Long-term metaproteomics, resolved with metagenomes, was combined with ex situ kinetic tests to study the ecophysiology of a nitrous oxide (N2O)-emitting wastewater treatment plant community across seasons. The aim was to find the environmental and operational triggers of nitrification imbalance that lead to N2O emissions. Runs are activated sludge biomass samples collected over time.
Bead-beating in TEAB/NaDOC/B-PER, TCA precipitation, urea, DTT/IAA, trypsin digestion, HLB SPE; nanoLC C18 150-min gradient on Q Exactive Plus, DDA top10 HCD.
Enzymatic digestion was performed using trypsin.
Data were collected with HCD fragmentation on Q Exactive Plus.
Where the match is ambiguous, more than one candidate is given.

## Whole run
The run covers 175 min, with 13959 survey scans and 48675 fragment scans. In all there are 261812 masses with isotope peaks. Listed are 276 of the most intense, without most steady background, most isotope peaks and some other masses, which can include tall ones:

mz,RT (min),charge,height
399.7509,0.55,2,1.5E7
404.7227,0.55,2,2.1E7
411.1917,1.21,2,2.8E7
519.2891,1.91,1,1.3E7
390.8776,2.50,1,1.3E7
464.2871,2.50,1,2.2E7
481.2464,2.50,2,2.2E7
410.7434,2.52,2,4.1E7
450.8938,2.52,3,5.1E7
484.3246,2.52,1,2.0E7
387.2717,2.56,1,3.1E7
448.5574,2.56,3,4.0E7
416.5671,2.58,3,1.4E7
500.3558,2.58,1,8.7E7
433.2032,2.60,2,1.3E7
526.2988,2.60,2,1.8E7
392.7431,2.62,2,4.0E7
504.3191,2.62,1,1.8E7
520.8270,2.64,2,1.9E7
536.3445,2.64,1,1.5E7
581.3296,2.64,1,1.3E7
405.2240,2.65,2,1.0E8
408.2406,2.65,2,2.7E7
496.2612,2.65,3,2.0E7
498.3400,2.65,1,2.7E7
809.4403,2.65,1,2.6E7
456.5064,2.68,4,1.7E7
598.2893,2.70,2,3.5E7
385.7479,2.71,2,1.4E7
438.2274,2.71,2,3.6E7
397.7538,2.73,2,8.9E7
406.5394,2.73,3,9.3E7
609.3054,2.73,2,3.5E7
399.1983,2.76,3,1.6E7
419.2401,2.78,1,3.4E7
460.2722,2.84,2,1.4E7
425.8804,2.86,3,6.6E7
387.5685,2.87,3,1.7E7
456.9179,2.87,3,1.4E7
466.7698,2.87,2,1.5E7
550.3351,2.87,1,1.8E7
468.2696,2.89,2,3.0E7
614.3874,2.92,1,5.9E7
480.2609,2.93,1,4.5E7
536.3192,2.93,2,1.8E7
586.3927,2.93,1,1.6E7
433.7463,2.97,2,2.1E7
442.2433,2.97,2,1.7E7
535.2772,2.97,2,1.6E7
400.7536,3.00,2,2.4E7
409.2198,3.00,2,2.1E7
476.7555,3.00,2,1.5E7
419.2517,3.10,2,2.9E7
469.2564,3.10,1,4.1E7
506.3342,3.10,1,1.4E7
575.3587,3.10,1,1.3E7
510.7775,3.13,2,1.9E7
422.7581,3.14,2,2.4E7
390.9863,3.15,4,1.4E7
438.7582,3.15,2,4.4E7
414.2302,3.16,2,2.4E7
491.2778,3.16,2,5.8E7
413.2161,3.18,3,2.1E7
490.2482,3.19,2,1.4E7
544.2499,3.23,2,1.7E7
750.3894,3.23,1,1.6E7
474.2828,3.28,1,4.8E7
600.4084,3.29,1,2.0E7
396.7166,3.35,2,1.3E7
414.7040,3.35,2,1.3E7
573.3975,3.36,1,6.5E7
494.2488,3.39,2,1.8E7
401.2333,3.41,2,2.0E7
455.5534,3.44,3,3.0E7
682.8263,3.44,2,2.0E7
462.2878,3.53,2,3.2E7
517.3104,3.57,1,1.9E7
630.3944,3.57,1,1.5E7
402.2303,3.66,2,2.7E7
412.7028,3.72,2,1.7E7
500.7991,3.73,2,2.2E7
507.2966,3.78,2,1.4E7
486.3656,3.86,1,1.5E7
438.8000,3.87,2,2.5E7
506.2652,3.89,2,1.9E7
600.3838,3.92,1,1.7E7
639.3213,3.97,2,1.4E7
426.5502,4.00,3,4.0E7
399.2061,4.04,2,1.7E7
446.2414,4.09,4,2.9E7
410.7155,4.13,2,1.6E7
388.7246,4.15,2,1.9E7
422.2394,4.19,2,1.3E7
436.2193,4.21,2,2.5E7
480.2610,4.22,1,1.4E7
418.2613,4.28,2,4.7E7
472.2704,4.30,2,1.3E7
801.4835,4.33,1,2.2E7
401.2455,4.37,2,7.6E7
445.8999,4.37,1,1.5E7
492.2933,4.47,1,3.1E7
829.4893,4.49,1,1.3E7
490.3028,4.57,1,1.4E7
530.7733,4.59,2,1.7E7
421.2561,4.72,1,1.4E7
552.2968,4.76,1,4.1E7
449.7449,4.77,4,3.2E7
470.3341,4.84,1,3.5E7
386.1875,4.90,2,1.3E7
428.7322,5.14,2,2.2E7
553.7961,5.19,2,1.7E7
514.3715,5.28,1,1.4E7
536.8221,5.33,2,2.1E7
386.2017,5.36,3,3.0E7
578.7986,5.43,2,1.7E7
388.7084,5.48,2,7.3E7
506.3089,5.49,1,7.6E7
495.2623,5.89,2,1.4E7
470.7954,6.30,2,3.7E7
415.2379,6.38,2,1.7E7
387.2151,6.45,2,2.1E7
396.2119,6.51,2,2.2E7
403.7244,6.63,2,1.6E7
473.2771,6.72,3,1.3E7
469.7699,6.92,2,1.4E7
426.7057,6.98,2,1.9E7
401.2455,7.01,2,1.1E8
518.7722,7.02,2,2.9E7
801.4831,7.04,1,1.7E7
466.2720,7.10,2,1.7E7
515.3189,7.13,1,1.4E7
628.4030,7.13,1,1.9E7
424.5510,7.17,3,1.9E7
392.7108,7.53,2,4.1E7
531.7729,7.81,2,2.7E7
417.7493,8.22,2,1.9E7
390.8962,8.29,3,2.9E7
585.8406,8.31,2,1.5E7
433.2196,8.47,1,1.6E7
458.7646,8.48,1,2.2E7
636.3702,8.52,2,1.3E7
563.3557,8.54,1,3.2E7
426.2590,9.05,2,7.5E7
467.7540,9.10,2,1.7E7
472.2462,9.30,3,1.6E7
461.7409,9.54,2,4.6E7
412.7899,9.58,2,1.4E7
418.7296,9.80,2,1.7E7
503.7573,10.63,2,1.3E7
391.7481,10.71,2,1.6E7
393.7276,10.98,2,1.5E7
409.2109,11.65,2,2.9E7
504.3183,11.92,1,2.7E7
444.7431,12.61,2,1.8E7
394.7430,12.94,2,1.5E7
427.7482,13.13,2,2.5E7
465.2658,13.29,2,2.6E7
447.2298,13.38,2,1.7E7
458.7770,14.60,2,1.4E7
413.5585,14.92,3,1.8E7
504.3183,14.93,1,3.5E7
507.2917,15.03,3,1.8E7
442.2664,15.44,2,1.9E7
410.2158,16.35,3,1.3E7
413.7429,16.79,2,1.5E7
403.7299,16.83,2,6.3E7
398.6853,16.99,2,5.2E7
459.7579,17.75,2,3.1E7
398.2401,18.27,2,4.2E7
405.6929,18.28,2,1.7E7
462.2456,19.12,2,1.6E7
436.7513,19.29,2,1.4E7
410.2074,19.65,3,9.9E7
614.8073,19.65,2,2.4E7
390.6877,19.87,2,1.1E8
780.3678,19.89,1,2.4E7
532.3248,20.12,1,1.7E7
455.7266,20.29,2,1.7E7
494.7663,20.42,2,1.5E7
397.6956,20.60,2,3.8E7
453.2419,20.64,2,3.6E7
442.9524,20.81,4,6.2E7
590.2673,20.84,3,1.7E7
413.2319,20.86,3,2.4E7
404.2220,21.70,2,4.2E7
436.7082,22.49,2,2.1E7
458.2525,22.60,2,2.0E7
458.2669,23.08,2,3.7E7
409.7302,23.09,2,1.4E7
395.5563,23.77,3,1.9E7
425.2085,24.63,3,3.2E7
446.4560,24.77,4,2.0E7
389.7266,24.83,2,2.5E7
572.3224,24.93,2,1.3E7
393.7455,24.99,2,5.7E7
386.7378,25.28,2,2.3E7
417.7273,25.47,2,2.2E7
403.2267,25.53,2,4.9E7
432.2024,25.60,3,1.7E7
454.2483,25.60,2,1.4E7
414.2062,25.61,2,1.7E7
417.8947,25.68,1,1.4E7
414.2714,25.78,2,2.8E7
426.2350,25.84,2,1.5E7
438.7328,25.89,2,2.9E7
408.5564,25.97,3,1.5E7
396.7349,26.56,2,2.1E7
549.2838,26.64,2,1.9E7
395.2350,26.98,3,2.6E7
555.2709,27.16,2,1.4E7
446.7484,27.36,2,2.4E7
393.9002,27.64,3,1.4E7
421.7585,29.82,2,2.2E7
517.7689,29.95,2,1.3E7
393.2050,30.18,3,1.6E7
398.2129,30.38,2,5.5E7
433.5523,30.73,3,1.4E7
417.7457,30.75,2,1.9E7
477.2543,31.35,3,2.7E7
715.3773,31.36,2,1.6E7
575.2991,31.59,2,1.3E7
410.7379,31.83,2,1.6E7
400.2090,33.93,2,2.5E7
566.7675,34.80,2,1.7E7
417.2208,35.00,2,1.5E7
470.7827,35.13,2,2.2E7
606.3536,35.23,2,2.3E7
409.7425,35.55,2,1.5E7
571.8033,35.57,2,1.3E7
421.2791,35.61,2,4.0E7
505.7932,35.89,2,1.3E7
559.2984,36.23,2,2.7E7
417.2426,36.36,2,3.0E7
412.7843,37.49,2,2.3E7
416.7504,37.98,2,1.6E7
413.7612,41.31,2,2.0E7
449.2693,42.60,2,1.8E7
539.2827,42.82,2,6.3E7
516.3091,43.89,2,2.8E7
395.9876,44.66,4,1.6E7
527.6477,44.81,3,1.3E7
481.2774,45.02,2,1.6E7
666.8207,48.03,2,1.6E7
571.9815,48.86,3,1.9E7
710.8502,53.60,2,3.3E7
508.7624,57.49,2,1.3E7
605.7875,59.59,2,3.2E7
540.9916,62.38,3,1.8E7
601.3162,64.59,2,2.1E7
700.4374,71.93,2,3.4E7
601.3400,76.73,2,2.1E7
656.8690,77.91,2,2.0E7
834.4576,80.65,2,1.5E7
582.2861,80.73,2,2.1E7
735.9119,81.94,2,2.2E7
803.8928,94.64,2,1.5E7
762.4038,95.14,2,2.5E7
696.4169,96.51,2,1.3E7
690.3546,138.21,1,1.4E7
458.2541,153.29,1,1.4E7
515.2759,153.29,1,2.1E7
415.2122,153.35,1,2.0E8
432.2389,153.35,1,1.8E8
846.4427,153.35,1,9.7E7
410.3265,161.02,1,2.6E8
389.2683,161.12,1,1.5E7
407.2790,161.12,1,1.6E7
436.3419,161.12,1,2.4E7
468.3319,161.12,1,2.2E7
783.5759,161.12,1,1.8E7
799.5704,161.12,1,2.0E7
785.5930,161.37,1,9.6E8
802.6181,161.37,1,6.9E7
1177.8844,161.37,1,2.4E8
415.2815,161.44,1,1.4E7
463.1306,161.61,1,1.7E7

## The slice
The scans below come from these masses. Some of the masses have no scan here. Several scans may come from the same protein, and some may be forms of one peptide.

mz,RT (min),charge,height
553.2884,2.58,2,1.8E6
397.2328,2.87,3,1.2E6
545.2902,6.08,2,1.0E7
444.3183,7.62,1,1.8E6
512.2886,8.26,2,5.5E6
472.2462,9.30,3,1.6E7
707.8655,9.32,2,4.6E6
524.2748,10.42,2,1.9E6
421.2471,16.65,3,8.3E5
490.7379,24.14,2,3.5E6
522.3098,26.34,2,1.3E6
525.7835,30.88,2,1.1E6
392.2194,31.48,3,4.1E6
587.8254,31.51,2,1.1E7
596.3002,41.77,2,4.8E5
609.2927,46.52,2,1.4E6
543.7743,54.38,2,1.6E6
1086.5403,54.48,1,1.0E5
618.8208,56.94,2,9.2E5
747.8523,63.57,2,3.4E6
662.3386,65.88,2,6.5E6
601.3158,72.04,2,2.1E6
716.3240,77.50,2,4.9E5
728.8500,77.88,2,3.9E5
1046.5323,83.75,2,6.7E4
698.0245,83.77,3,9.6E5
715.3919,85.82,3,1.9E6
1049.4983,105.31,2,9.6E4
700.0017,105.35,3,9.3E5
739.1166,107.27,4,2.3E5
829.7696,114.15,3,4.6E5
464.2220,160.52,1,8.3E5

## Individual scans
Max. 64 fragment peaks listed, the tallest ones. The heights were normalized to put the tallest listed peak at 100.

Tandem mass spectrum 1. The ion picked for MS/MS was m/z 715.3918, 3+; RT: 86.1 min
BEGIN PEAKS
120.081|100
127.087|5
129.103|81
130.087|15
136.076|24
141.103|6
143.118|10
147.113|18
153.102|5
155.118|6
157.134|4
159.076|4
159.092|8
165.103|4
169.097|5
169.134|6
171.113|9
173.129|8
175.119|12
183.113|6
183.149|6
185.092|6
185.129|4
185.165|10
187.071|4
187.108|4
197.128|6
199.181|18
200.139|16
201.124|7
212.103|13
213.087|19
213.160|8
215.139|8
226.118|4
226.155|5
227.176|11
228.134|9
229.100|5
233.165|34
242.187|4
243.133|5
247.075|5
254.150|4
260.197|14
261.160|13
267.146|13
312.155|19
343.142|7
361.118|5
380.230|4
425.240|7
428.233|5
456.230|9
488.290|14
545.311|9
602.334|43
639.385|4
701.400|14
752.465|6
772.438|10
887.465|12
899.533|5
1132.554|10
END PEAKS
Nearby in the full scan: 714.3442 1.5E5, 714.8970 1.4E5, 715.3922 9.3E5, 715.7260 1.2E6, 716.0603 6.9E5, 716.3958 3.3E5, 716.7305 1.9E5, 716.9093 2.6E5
Ions assigned: {"147.113": "y1 +K", "260.197": "y2 +L", "488.290": "y4 +PM", "545.311": "y5 +G", "602.334": "y6 +G", "701.400": "y7 +V", "772.438": "y8 +A", "887.465": "y9 +D", "1132.554": "y12 +GGM", "200.139": "b2 +AK", "639.385": "b6", "752.465": "b7 +I", "899.533": "b8 +F", "129.103": "y1-H2O", "130.087": "y1-NH3", "242.187": "y2-H2O", "183.113": "b2-NH3", "212.103": "int(GGP)", "228.134": "int(LGG)", "312.155": "int(PDV)", "343.142": "int(GGPM)", "361.118": "int(GGMD)", "425.240": "int(PDVI)", "120.081": "imm. F"}
Possible peptides:
1) AKKPDVIFLGGMDAVGGPMLK	75%
2) anything else	25%

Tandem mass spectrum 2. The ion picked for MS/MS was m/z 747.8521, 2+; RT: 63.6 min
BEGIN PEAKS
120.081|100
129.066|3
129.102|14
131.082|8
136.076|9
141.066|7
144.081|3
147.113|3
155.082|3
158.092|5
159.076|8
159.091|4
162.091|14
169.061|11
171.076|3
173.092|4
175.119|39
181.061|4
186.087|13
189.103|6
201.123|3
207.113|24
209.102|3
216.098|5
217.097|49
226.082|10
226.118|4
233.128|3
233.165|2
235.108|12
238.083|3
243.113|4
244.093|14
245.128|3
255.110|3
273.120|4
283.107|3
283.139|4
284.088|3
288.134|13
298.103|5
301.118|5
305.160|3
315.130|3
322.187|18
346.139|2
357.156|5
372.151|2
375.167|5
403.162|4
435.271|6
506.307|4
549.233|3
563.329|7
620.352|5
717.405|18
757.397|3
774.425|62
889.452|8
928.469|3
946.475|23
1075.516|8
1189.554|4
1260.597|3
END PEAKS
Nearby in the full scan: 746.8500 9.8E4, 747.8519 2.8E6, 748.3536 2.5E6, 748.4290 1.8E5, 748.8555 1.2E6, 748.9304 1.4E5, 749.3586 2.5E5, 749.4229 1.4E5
Ions assigned: {"175.119": "y1 +R", "322.187": "y2 +F", "435.271": "y3 +I", "506.307": "y4 +A", "563.329": "y5 +G", "620.352": "y6 +G", "717.405": "y7 +P", "774.425": "y8 +G", "889.452": "y9 +D", "946.475": "y10 +G", "1075.516": "y11 +E", "1189.554": "y12 +N", "1260.597": "y13 +A", "235.108": "b2 +FS", "549.233": "b5 +ANE", "158.092": "y1-NH3", "305.160": "y2-NH3", "757.397": "y8-NH3", "928.469": "y10-H2O", "217.097": "b2-H2O", "288.134": "b3-H2O", "403.162": "b4-NH3", "207.113": "a2", "129.066": "int(GA)", "131.082": "int(SA-CO)", "141.066": "int(SA-H2O)", "155.082": "int(GP)", "159.076": "int(SA)", "186.087": "int(AN)", "216.098": "int(NE-CO)", "226.082": "int(NE-H2O)", "244.093": "int(NE)", "255.110": "int(SAN-H2O)", "273.120": "int(SAN)", "283.139": "int(PGGA)", "315.130": "int(ANE)", "372.151": "int(ANEG)", "120.081": "imm. F"}
Possible peptides:
1) FSANEGDGPGGAIFR	99%

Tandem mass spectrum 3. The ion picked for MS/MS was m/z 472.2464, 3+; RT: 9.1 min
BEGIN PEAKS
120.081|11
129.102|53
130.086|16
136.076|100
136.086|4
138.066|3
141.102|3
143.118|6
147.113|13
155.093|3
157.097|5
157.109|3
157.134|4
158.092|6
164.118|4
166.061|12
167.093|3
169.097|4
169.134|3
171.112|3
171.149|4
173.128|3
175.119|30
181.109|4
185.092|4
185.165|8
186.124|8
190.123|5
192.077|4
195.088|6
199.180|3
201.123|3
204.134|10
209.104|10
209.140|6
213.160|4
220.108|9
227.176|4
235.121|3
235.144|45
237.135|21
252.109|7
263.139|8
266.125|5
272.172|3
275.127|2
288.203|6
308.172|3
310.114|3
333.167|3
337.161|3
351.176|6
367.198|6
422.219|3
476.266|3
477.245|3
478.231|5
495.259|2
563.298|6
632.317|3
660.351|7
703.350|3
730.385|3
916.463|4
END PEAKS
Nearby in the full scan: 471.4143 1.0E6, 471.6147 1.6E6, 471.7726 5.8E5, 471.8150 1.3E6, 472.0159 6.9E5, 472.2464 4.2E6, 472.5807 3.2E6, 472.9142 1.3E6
Ions assigned: {"147.113": "y1 +K", "204.134": "y2 +G", "367.198": "y3 +Y", "495.259": "y4 +Q", "632.317": "y5 +H", "703.350": "y6 +A", "916.463": "y8 +NV", "263.139": "b2 +YV", "129.102": "y1-H2O", "130.086": "y1-NH3", "186.124": "y2-H2O", "477.245": "y4-H2O", "478.231": "y4-NH3", "235.144": "a2", "308.172": "int(VAH)", "337.161": "int(AHQ)", "351.176": "int(VHN)", "136.076": "imm. Y"}
Possible peptides:
1) YVVHNVAHQYGK	99%

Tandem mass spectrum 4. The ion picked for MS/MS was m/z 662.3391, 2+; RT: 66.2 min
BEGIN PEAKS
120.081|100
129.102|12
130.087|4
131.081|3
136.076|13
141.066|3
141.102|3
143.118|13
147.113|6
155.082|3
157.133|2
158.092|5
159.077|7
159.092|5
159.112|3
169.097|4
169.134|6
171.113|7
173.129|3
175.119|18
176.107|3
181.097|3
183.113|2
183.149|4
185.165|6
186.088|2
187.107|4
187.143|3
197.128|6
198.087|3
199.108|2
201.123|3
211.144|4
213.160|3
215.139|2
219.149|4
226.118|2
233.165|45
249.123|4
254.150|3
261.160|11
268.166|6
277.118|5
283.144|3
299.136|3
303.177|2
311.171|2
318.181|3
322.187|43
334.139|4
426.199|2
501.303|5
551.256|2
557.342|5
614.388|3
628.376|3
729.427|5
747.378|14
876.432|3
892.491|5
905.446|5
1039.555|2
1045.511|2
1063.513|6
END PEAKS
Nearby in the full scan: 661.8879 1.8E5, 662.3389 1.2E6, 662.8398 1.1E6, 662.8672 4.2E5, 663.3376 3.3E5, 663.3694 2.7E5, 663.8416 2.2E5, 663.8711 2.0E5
Ions assigned: {"175.119": "y1 +R", "322.187": "y2 +F", "551.256": "y4 +ND", "747.378": "y6 +PV", "905.446": "y8 +GT", "1063.513": "y10 +GT", "261.160": "b2 +FL", "318.181": "b3 +G", "158.092": "y1-NH3", "1045.511": "y10-H2O", "233.165": "a2", "131.081": "int(GT-CO)", "141.066": "int(GT-H2O)", "143.118": "int(LG-CO)", "159.077": "int(GT)", "169.134": "int(PV-CO)", "171.113": "int(LG)", "181.097": "int(TP-H2O)", "197.128": "int(PV)", "199.108": "int(TP)", "311.171": "int(PVN)", "426.199": "int(PVND)", "120.081": "imm. F"}
Possible peptides:
1) FLGTGTPVNDFR	99%

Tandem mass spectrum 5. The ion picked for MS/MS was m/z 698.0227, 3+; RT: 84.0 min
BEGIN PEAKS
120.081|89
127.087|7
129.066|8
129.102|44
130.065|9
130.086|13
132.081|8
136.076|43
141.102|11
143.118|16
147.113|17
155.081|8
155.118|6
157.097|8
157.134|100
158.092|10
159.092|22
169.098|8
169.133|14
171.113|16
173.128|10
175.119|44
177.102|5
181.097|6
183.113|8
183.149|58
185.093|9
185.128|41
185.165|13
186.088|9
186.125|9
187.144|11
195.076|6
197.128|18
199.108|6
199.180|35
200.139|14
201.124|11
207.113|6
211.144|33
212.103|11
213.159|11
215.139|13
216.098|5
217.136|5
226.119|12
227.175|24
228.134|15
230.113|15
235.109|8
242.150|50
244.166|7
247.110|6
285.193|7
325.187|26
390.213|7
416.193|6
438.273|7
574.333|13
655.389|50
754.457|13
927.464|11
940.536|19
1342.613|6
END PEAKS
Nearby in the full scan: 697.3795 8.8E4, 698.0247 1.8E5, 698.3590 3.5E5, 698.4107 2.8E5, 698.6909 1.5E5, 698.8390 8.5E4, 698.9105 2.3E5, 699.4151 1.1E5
Ions assigned: {"175.119": "y1 +R", "390.213": "y3 +SQ", "574.333": "y5 +AL", "927.464": "y8 +HTD", "1342.613": "y11 +WND", "185.128": "b2 +AI", "242.150": "b3 +G", "158.092": "y1-NH3", "157.134": "a2", "226.119": "int(GAP)", "325.187": "int(PIN)", "438.273": "int(PINI)", "159.092": "imm. W"}
Possible peptides:
1) AIGAPINIWNDHTDALSQR	90%

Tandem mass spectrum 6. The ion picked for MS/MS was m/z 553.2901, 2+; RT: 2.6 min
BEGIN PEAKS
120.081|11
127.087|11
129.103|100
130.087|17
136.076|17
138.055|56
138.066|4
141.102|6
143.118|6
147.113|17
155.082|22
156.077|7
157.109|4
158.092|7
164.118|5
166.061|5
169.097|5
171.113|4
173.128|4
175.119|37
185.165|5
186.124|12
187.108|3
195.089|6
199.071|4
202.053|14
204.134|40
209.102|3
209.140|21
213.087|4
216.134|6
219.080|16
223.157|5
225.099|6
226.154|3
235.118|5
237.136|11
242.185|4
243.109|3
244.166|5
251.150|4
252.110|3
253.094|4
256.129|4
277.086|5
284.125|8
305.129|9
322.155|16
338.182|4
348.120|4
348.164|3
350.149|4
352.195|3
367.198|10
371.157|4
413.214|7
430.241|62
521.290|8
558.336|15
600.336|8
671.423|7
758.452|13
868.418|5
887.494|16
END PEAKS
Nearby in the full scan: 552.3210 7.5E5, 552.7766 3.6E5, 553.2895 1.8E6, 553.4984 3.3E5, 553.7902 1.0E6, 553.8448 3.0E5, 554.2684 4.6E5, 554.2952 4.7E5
Ions assigned: {"175.119": "y1 +R", "430.241": "y4 +PGT", "558.336": "y5 +K", "671.423": "y6 +L", "758.452": "y7 +S", "887.494": "y8 +E", "219.080": "b2 +AM[+15.9949]", "348.120": "b3 +E", "157.109": "y1-H2O", "158.092": "y1-NH3", "413.214": "y4-NH3", "155.082": "b2-CH4SO", "284.125": "b3-CH4SO", "371.157": "b4-CH4SO", "521.290": "precursor-CH4SO^2+", "256.129": "int(PGT)"}
Possible peptides:
1) AM[+15.9949]ESLKPGTR	99%

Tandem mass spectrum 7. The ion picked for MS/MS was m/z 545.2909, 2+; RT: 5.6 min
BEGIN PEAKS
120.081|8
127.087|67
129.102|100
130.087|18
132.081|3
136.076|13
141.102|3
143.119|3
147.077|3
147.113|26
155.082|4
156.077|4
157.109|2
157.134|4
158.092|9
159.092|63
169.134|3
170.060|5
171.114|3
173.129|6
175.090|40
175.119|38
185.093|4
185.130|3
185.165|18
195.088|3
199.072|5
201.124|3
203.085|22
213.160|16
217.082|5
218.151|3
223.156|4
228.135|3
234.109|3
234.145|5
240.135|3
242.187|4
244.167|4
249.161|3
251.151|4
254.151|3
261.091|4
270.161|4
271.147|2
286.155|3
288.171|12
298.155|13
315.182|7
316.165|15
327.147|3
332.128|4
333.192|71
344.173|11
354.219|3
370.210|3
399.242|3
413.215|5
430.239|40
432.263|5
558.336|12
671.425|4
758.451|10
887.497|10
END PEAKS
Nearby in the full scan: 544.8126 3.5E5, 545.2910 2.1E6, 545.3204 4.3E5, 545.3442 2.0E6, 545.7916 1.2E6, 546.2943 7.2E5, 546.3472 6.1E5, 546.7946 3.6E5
Against scan 6, this peptide measures about 16.00 Da lighter. Recurring here: that scan's y1, y4, y5, y6, y7 and y8. Shifted by that mass: that scan's b2 to 203.085, b3 to 332.128.
Ions assigned: {"175.119": "y1 +R", "333.192": "y3 +GT", "430.239": "y4 +P", "558.336": "y5 +K", "671.425": "y6 +L", "758.451": "y7 +S", "887.497": "y8 +E", "203.085": "b2 +AM", "332.128": "b3 +E", "157.109": "y1-H2O", "158.092": "y1-NH3", "315.182": "y3-H2O", "316.165": "y3-NH3", "413.215": "y4-NH3", "175.090": "a2"}
Possible peptides:
1) AMESLKPGTR	99%

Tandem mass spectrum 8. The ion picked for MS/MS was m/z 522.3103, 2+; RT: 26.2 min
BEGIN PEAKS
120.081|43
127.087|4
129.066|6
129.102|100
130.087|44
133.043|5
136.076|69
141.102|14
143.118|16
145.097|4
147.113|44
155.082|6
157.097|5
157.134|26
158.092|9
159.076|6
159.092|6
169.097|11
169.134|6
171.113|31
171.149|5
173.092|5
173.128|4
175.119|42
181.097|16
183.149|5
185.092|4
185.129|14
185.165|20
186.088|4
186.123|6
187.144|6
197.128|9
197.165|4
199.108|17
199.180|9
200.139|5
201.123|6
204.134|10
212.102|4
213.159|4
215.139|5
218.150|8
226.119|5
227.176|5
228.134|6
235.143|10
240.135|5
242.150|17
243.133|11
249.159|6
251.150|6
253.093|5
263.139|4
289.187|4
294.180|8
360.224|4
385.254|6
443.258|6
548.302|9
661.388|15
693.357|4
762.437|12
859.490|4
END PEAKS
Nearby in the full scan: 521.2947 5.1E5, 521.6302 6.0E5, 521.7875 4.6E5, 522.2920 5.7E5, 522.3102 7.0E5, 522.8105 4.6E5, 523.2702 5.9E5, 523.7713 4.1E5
Ions assigned: {"147.113": "y1 +K", "218.150": "y2 +A", "289.187": "y3 +A", "360.224": "y4 +A", "548.302": "y6 +ST", "661.388": "y7 +L", "762.437": "y8 +T", "859.490": "y9 +P", "185.129": "b2 +IA", "129.102": "y1-H2O", "130.087": "y1-NH3", "200.139": "y2-H2O", "201.123": "y2-NH3", "443.258": "y5-H2O", "157.134": "a2"}
Possible peptides:
1) IAPTLSTAAAK	99%

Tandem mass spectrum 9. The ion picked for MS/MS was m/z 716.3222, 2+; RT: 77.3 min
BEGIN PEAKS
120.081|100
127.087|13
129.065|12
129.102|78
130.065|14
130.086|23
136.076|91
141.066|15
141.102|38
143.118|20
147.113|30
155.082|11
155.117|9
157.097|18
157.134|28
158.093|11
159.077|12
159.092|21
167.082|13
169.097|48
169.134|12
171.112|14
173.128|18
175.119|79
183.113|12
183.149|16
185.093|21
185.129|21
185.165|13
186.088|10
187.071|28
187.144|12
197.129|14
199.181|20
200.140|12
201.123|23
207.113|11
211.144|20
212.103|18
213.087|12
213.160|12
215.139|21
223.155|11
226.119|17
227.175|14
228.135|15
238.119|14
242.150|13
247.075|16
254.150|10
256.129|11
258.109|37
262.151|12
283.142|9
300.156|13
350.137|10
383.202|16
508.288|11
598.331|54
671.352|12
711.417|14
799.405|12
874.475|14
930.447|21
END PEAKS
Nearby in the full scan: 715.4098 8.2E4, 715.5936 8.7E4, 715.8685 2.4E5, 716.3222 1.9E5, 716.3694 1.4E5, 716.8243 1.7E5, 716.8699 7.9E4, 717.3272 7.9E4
Ions assigned: {"175.119": "y1 +R", "262.151": "y2 +S", "508.288": "y4 +FV", "671.352": "y5 +Y", "799.405": "y6 +Q", "930.447": "y7 +M", "247.075": "b2 +MD", "158.093": "y1-NH3", "238.119": "int(SPA-H2O)", "256.129": "int(SPA)", "120.081": "imm. F", "136.076": "imm. Y"}
Possible peptides:
1) MDSPAMQYFVSR	99%

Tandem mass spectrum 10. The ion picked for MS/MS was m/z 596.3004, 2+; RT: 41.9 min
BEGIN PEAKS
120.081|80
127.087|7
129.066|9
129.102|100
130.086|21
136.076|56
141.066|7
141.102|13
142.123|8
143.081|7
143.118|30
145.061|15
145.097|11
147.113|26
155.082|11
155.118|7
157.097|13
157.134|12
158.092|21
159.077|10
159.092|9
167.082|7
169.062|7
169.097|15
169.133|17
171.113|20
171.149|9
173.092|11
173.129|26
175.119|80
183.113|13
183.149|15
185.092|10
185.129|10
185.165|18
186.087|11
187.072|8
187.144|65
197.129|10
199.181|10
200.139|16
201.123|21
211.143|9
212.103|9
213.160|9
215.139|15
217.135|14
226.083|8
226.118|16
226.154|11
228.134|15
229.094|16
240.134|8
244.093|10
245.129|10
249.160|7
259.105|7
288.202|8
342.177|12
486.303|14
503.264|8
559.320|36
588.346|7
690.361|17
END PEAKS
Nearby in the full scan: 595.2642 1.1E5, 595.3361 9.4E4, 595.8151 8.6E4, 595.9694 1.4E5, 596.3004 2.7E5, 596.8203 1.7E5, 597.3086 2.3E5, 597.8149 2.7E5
Ions assigned: {"175.119": "y1 +R", "288.202": "y2 +I", "559.320": "y5 +PSS", "690.361": "y6 +M", "145.061": "b2 +SG", "158.092": "y1-NH3"}
Possible peptides:
1) SGENIMPSSIR via the M+1 peak	98%

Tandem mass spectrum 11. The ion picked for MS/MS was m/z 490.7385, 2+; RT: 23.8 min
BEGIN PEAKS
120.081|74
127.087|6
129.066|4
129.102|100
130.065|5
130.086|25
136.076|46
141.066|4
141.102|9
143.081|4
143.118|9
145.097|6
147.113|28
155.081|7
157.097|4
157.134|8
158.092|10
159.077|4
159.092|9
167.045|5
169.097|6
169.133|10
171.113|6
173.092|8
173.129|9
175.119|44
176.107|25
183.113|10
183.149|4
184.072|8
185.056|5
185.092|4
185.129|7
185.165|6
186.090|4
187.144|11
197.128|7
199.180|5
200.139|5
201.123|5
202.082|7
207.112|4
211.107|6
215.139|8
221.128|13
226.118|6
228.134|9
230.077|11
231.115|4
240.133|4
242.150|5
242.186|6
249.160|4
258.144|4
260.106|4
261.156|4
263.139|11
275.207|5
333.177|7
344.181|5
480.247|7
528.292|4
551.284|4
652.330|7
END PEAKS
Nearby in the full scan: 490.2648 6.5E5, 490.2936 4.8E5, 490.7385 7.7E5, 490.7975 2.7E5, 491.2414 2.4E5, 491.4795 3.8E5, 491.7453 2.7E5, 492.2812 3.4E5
Ions assigned: {"147.113": "y1 +K", "333.177": "y3 +GE", "480.247": "y4 +F", "551.284": "y5 +A", "652.330": "y6 +T", "230.077": "b2 +ND", "129.102": "y1-H2O", "130.086": "y1-NH3", "258.144": "y2-H2O", "202.082": "a2", "120.081": "imm. F"}
Possible peptides:
1) NDVTAFGEK	95%

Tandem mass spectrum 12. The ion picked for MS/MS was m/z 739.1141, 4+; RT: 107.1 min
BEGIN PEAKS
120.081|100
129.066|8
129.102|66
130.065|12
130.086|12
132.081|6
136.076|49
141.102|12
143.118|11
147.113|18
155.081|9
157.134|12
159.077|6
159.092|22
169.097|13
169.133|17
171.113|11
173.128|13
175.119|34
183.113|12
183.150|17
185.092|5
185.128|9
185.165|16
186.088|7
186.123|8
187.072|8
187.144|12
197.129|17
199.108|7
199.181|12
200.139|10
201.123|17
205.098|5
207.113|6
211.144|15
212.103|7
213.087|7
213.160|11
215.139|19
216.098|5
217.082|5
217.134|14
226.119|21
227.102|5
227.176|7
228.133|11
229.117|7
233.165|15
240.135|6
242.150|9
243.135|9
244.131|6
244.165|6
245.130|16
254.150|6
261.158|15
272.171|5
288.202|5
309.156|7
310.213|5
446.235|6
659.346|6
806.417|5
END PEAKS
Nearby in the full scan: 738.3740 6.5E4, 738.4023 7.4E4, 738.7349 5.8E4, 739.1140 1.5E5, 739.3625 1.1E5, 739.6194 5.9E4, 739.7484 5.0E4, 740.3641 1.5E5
Ions assigned: {"147.113": "y1 +K", "261.158": "y2 +N", "446.235": "y4 +GQ", "659.346": "y7 +GGV", "806.417": "y8 +F", "244.131": "b2 +KD", "129.102": "y1-H2O", "130.086": "y1-NH3", "226.119": "b2-H2O", "227.102": "b2-NH3", "120.081": "imm. F"}
Possible peptides:
1) KDFSN[+0.9840]MPQTELADEGEKIIFGGVGQNK	30%
2) KDFSNMPQTELADEGEKIIFGGVGQNK via the M+1 peak	20%
3) KDFSNMPQ[+0.9840]TELADEGEKIIFGGVGQNK	5%
4) anything else	45%
Deamidation and a 13C precursor both add about 1 Da.

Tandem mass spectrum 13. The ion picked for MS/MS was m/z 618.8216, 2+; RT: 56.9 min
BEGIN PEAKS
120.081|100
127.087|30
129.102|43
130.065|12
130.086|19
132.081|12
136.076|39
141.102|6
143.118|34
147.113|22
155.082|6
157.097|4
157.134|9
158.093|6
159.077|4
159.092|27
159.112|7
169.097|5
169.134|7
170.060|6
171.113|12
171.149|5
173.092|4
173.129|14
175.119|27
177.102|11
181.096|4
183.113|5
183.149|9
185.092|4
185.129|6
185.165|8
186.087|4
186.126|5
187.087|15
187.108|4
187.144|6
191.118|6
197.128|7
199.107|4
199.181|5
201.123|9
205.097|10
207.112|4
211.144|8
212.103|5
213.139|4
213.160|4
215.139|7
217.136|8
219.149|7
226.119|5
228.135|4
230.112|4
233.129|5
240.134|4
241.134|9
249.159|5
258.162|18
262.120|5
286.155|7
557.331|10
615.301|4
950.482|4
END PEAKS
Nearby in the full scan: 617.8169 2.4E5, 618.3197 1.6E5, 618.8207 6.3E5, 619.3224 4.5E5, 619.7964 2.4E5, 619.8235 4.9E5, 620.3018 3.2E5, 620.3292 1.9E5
Ions assigned: {"147.113": "y1 +K", "557.331": "y5", "171.113": "b2 +AV", "129.102": "y1-H2O", "130.086": "y1-NH3", "143.118": "a2", "120.081": "imm. F"}
Possible peptides:
1) AVFGSSMPLAEK	85%
2) anything else	15%

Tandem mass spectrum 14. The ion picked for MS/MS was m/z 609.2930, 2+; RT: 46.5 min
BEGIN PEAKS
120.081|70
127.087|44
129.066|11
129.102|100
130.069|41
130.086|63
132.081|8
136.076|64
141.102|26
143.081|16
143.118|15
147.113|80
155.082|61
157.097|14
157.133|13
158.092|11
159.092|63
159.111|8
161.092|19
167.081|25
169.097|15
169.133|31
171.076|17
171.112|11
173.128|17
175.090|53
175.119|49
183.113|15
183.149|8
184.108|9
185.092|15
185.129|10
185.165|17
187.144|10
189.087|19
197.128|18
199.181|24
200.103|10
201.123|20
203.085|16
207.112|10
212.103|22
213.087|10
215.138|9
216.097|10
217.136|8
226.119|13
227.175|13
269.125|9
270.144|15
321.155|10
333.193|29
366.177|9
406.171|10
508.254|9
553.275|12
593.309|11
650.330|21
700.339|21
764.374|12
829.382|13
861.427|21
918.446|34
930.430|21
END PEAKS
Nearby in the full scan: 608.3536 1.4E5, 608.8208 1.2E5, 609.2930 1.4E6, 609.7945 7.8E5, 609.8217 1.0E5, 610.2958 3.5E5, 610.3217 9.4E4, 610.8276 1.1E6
Ions assigned: {"147.113": "y1 +K", "333.193": "y2 +W", "593.309": "y4 +PY", "650.330": "y5 +G", "764.374": "y6 +N", "861.427": "y7 +P", "918.446": "y8 +G", "508.254": "y9^2+ +P", "203.085": "b2 +MA", "129.102": "y1-H2O", "130.086": "y1-NH3", "175.090": "a2", "226.119": "int(APG)", "269.125": "int(GPN)", "366.177": "int(PGPN)", "136.076": "imm. Y", "159.092": "imm. W"}
Possible peptides:
1) MAPGPNGPYWK	99%

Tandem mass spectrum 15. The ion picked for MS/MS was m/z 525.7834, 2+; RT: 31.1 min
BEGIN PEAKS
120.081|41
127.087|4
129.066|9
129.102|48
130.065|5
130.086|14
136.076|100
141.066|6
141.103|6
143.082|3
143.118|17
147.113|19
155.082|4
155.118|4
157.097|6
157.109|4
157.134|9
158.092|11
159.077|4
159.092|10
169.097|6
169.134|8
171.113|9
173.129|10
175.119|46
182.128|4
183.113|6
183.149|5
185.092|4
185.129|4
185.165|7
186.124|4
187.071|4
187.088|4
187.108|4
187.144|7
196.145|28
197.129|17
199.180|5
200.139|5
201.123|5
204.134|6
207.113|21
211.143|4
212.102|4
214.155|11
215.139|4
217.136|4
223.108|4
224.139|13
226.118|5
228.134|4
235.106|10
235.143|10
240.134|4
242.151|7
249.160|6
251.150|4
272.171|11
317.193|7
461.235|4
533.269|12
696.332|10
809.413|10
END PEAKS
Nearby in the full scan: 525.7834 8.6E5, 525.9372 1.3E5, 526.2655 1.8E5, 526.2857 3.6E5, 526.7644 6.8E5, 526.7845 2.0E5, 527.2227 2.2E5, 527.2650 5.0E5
Ions assigned: {"175.119": "y1 +R", "317.193": "y3 +AA", "533.269": "y5 +SE", "696.332": "y6 +Y", "809.413": "y7 +L", "242.151": "b2 +QL", "157.109": "y1-H2O", "158.092": "y1-NH3", "224.139": "b2-H2O", "214.155": "a2", "136.076": "imm. Y"}
Possible peptides:
1) QLLYSEAAR	98%

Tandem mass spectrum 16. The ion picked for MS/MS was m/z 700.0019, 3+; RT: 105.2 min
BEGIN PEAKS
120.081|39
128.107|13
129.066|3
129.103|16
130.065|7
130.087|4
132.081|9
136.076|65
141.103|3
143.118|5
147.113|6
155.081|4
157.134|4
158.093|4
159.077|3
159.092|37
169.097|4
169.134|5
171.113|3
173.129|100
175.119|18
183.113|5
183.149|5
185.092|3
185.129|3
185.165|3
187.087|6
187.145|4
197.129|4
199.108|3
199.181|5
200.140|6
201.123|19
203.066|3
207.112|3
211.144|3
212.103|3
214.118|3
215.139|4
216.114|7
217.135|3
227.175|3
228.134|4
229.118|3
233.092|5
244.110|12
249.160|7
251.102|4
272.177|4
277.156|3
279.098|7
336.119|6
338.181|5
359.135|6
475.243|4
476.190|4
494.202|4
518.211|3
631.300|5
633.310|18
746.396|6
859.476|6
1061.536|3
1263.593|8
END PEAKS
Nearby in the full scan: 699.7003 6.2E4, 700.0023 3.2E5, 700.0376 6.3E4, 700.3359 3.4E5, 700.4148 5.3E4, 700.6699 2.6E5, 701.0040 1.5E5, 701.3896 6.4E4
Ions assigned: {"175.119": "y1 +R", "338.181": "y2 +Y", "475.243": "y3 +H", "633.310": "y5 +GT", "746.396": "y6 +I", "859.476": "y7 +L", "1061.536": "y9 +SD", "1263.593": "y11 +SD", "201.123": "b2 +SI", "158.093": "y1-NH3", "183.113": "b2-H2O", "173.129": "a2", "143.118": "int(IG-CO)", "159.077": "int(GT)", "171.113": "int(IG)", "199.181": "int(LI-CO)", "203.066": "int(SD)", "216.114": "int(GW-CO)", "227.175": "int(LI)", "229.118": "int(DL)", "244.110": "int(GW)", "249.160": "int(IY-CO)", "251.102": "int(YD-CO)", "277.156": "int(IY)", "279.098": "int(YD)", "336.119": "int(YDG)", "359.135": "int(DGW)", "136.076": "imm. Y", "159.092": "imm. W"}
Possible peptides:
1) SIYDGWISDSDLIGTHYR	99%

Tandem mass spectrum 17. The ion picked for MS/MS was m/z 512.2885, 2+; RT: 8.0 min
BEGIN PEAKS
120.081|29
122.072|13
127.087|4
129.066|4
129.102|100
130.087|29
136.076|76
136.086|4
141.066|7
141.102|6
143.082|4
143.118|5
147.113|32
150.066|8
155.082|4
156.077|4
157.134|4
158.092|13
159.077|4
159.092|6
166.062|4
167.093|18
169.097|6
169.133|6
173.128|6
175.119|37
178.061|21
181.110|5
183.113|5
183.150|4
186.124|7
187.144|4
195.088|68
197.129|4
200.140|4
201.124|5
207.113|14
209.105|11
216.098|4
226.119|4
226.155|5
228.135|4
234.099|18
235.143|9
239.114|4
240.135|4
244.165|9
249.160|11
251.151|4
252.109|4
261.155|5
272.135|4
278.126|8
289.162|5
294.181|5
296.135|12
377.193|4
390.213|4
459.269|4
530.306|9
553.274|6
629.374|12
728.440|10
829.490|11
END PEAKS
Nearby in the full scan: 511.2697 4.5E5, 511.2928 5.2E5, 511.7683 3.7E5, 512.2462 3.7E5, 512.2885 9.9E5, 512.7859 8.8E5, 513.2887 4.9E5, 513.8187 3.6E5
Ions assigned: {"175.119": "y1 +R", "289.162": "y3 +GG", "459.269": "y5 +GL", "530.306": "y6 +A", "629.374": "y7 +V", "728.440": "y8 +V", "829.490": "y9 +T", "195.088": "b2 +GH", "296.135": "b3 +T", "158.092": "y1-NH3", "272.135": "y3-NH3", "278.126": "b3-H2O", "377.193": "b4-H2O", "167.093": "a2", "228.135": "int(VAG)"}
Possible peptides:
1) GHTVVAGLGGR	99%

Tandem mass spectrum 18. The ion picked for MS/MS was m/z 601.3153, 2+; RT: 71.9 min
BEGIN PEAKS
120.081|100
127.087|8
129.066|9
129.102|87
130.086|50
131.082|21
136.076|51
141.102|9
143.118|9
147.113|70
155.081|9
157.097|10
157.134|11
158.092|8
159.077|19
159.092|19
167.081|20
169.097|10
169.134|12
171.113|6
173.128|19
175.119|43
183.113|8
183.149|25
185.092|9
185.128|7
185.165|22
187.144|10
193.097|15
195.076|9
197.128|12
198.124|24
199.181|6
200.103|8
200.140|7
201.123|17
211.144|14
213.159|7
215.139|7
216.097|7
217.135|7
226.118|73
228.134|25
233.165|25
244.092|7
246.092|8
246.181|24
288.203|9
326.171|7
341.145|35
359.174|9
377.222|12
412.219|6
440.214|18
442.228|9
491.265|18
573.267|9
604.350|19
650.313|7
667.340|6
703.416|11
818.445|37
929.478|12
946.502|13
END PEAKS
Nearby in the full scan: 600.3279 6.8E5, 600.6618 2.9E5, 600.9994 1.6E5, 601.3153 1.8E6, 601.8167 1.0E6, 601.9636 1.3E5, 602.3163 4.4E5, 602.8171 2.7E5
Ions assigned: {"147.113": "y1 +K", "246.181": "y2 +V", "377.222": "y3 +M", "491.265": "y4 +N", "604.350": "y5 +I", "703.416": "y6 +V", "818.445": "y7 +D", "946.502": "y8 +Q", "159.077": "b2 +AS", "129.102": "y1-H2O", "130.086": "y1-NH3", "929.478": "y8-NH3", "131.082": "a2", "228.134": "a3", "341.145": "int(PQD)", "359.174": "int(INM)", "440.214": "int(PQDV)", "442.228": "int(DVIN)", "667.340": "int(PQDVIN)"}
Possible peptides:
1) ASPQDVINMVK	99%

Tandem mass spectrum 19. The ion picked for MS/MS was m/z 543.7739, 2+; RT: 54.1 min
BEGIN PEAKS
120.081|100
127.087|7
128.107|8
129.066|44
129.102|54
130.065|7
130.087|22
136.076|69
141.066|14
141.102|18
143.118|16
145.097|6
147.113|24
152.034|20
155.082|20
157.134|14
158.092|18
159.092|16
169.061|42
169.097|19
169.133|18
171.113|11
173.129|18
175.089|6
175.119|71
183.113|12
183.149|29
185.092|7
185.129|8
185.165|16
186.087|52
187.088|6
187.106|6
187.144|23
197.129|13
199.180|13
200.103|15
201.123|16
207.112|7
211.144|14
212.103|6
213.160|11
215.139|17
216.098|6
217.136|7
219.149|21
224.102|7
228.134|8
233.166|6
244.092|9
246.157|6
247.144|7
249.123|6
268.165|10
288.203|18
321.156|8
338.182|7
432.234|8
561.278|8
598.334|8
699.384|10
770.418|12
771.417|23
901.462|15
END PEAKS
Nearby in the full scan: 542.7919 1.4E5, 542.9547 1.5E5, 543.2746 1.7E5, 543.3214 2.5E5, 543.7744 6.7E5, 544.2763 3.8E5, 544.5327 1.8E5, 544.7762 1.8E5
Ions assigned: {"175.119": "y1 +R", "338.182": "y2 +Y", "598.334": "y4 +FL", "699.384": "y5 +T", "770.418": "y6 +A", "901.462": "y7 +M", "186.087": "b2 +GQ", "321.156": "y2-NH3", "169.061": "b2-NH3", "158.092": "a2", "120.081": "imm. F", "136.076": "imm. Y", "187.088": "b2 iso1"}
Possible peptides:
1) GQMATFLYR	99%

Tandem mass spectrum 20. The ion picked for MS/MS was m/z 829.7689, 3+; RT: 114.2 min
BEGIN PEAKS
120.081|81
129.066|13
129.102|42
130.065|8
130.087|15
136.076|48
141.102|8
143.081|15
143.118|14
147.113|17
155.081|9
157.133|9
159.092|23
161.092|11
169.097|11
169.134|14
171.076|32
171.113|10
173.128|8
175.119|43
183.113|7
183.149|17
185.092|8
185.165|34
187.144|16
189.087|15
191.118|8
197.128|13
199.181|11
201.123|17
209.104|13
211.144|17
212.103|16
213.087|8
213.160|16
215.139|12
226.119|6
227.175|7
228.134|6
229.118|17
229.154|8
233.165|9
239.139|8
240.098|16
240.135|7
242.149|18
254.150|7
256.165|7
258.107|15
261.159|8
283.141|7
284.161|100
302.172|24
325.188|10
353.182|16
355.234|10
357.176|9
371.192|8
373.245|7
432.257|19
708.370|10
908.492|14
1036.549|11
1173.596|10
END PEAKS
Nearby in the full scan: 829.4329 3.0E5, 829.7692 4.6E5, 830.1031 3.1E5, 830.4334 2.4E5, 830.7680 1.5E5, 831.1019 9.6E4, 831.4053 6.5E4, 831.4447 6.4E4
Ions assigned: {"175.119": "y1 +R", "432.257": "y4 +SAV", "708.370": "y6 +FE", "908.492": "y8 +SI", "1036.549": "y9 +Q", "1173.596": "y10 +H", "189.087": "b2 +ST", "302.172": "b3 +L", "171.076": "b2-H2O", "284.161": "b3-H2O", "161.092": "a2", "353.182": "int(EQL-H2O)", "355.234": "int(QLI)", "357.176": "int(VEQ)", "371.192": "int(EQL)", "120.081": "imm. F"}
Possible peptides:
1) STLVEQLIQTEAHQSIFESAVR via the M+1 peak	90%

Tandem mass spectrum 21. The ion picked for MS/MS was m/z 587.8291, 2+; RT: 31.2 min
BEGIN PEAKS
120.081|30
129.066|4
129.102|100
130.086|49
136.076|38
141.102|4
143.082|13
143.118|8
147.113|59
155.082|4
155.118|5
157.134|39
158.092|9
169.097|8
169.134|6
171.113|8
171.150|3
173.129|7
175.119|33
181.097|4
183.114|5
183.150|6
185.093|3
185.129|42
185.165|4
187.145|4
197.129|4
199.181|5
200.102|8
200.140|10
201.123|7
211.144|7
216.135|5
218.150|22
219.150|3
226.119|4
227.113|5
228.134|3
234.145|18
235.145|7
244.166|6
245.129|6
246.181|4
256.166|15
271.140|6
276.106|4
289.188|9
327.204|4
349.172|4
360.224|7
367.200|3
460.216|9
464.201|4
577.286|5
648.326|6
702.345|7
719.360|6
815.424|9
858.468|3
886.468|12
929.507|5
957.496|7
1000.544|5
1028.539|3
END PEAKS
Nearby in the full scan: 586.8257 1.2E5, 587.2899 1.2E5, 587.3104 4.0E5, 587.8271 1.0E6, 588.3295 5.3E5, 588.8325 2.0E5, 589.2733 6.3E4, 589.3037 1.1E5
Ions assigned: {"147.113": "y1 +K", "218.150": "y2 +A", "289.188": "y3 +A", "360.224": "y4 +A", "460.216": "b4", "702.345": "b6 +EI", "815.424": "b7 +I", "886.468": "b8 +A", "957.496": "b9 +A", "1028.539": "b10 +A", "129.102": "y1-H2O", "130.086": "y1-NH3", "200.140": "y2-H2O", "201.123": "y2-NH3", "227.113": "b2-NH3", "858.468": "a8", "929.507": "a9", "1000.544": "a10", "256.166": "int(IAA)", "327.204": "int(IAAA)"}
Possible peptides:
1) SRTDEIIAAAK	90%

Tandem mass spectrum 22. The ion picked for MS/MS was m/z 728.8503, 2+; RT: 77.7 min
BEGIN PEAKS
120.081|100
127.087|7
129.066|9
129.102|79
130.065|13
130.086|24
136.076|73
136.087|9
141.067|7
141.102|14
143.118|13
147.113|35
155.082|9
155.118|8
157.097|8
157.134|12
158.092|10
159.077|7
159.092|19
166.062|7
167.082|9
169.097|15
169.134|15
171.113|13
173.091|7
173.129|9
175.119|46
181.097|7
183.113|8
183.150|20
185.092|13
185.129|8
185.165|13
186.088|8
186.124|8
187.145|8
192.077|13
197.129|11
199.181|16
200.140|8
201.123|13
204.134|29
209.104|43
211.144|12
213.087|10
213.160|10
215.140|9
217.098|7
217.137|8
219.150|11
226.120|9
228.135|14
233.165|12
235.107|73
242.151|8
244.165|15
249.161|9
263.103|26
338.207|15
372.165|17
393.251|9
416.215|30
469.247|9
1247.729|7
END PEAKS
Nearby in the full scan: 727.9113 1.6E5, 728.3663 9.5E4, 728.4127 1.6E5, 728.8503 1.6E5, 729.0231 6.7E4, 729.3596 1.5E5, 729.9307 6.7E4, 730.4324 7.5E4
Ions assigned: {"147.113": "y1 +K", "204.134": "y2 +G", "416.215": "y4 +PD", "263.103": "b2 +DF", "129.102": "y1-H2O", "130.086": "y1-NH3", "186.124": "y2-H2O", "469.247": "y5-H2O", "235.107": "a2", "120.081": "imm. F"}
Possible peptides:
1) DFIGTSFTTAPDGK	90%

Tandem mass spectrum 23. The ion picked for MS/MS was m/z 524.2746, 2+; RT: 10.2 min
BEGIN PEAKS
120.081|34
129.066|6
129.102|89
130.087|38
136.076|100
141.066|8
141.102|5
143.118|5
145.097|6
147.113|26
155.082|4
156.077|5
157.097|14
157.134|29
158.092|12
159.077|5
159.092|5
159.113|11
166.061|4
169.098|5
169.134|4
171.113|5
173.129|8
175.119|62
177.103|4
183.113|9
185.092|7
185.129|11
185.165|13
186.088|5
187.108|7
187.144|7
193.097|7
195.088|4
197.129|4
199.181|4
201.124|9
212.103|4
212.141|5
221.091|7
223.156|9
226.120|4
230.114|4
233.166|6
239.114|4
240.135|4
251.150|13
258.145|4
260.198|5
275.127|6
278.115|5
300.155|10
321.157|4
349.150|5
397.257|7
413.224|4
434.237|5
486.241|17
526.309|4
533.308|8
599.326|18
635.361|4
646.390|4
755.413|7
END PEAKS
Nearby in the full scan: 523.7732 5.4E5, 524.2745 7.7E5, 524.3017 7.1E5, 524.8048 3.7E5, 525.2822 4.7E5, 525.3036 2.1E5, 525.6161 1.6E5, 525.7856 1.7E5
Ions assigned: {"175.119": "y1 +R", "486.241": "y4 +SSH", "599.326": "y5 +I", "755.413": "y7 +GV", "129.066": "b2 +AG", "349.150": "b4 +YG", "158.092": "y1-NH3", "321.157": "a4", "278.115": "int(GYG)", "136.076": "imm. Y"}
Possible peptides:
1) AGYGVISSHR via the M+1 peak	99%

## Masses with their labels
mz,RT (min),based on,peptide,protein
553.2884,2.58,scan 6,AM[+15.9949]ESLKPGTR,Cytochrome c554 and c-prime (A0A1H5YHA5)
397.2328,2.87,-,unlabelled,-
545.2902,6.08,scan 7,AMESLKPGTR,Cytochrome c554 and c-prime (A0A1H5YHA5)
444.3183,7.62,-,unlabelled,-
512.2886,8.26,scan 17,GHTVVAGLGGR,"Pyruvate:ferredoxin oxidoreductase, alpha subunit (A0A5S4ENP0)"
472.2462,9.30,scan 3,YVVHNVAHQYGK,Glutamine synthetase (A0A5S4EI63)
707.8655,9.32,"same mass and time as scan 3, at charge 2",YVVHNVAHQYGK,Glutamine synthetase (A0A5S4EI63)
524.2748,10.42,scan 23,AGYGVISSHR via the M+1 peak,eno
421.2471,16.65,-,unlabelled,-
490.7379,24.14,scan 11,NDVTAFGEK,Ammonia monooxygenase subunit A (A0A285C1U6)
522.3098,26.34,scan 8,IAPTLSTAAAK,Cell envelope biogenesis protein OmpA (A0A6A7RYV6)
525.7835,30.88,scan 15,QLLYSEAAR,groEL
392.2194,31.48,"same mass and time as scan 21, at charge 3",SRTDEIIAAAK,Ammonia monooxygenase subunit A (A0A285C1U6)
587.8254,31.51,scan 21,SRTDEIIAAAK,Ammonia monooxygenase subunit A (A0A285C1U6)
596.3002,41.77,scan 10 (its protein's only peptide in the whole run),SGENIMPSSIR via the M+1 peak,"Ethylmalonyl-CoA mutase, methylsuccinyl-CoA-forming (A0A5S4EP47) (rests on one peptide)"
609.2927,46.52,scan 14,MAPGPNGPYWK,Carbohydrate ABC transporter substrate-binding protein (A0ABX1U059)
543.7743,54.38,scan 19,GQMATFLYR,SLH domain-containing protein (R4Z7G1)
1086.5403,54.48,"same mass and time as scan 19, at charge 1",GQMATFLYR,SLH domain-containing protein (R4Z7G1)
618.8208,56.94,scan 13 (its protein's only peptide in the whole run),AVFGSSMPLAEK,DUF47 family protein (A0ABX1U0V6) (rests on one peptide)
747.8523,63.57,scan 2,FSANEGDGPGGAIFR,SLH domain-containing protein (R4Z7G1)
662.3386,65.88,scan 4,FLGTGTPVNDFR,SLH domain-containing protein (R4Z7G1)
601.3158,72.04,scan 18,ASPQDVINMVK,Glutamine synthetase (A0A5S4EI63)
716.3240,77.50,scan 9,MDSPAMQYFVSR,pfp
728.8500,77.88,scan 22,DFIGTSFTTAPDGK,Carbohydrate ABC transporter substrate-binding protein (A0ABX1U059)
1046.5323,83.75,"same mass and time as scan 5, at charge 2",AIGAPINIWNDHTDALSQR,"a variant or close relative of Pyruvate:ferredoxin oxidoreductase, alpha subunit (A0A5S4ENP0)"
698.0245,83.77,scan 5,AIGAPINIWNDHTDALSQR,"a variant or close relative of Pyruvate:ferredoxin oxidoreductase, alpha subunit (A0A5S4ENP0)"
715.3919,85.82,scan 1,AKKPDVIFLGGMDAVGGPMLK (uncertain),-
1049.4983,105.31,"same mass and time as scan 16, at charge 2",SIYDGWISDSDLIGTHYR,Carbohydrate ABC transporter substrate-binding protein (A0ABX1U059)
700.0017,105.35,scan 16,SIYDGWISDSDLIGTHYR,Carbohydrate ABC transporter substrate-binding protein (A0ABX1U059)
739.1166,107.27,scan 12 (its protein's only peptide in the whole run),KDFSN[+0.9840]MPQTELADEGEKIIFGGVGQNK (only a guess),"Cytochrome c domain-containing protein (A0ABM8RBI2), if the peptide is right (rests on one peptide)"
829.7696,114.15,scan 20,STLVEQLIQTEAHQSIFESAVR via the M+1 peak,pfp
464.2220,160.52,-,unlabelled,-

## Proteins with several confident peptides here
- Scans 2, 4 and 19: 3 peptides of SLH domain-containing protein (BN381_720001, R4Z7G1, Candidatus Neomicrothrix). These scans cover residues 76-87, 126-140 and 416-424 of its 430 residues.
- Scans 3 and 18: 2 peptides of Glutamine synthetase (ACCUM_2337, A0A5S4EI63, Candidatus Accumulibacter). These scans cover residues 2-12 and 243-254 of its 471 residues.
- Scans 5 and 17: 2 peptides of Pyruvate:ferredoxin oxidoreductase, alpha subunit (ACCUM_3592, A0A5S4ENP0, Candidatus Accumulibacter) or of its close relatives.
- Scans 9 and 20: 2 peptides of Pyrophosphate--fructose 6-phosphate 1-phosphotransferase (pfp, A0A080LTU9, Candidatus Accumulibacter). These scans cover residues 2-23 and 513-524 of its 568 residues.
- Scans 11 and 21: 2 peptides of Ammonia monooxygenase subunit A (SAMN06296273_0178, A0A285C1U6, Nitrosomonas ureae). These scans cover residues 2-12 and 259-267 of its 274 residues.
- Scans 14, 16 and 22: 3 peptides of Carbohydrate ABC transporter substrate-binding protein (E4Q23_15690, A0ABX1U059, Candidatus Accumulibacter). These scans cover residues 119-136, 163-176 and 377-387 of its 576 residues.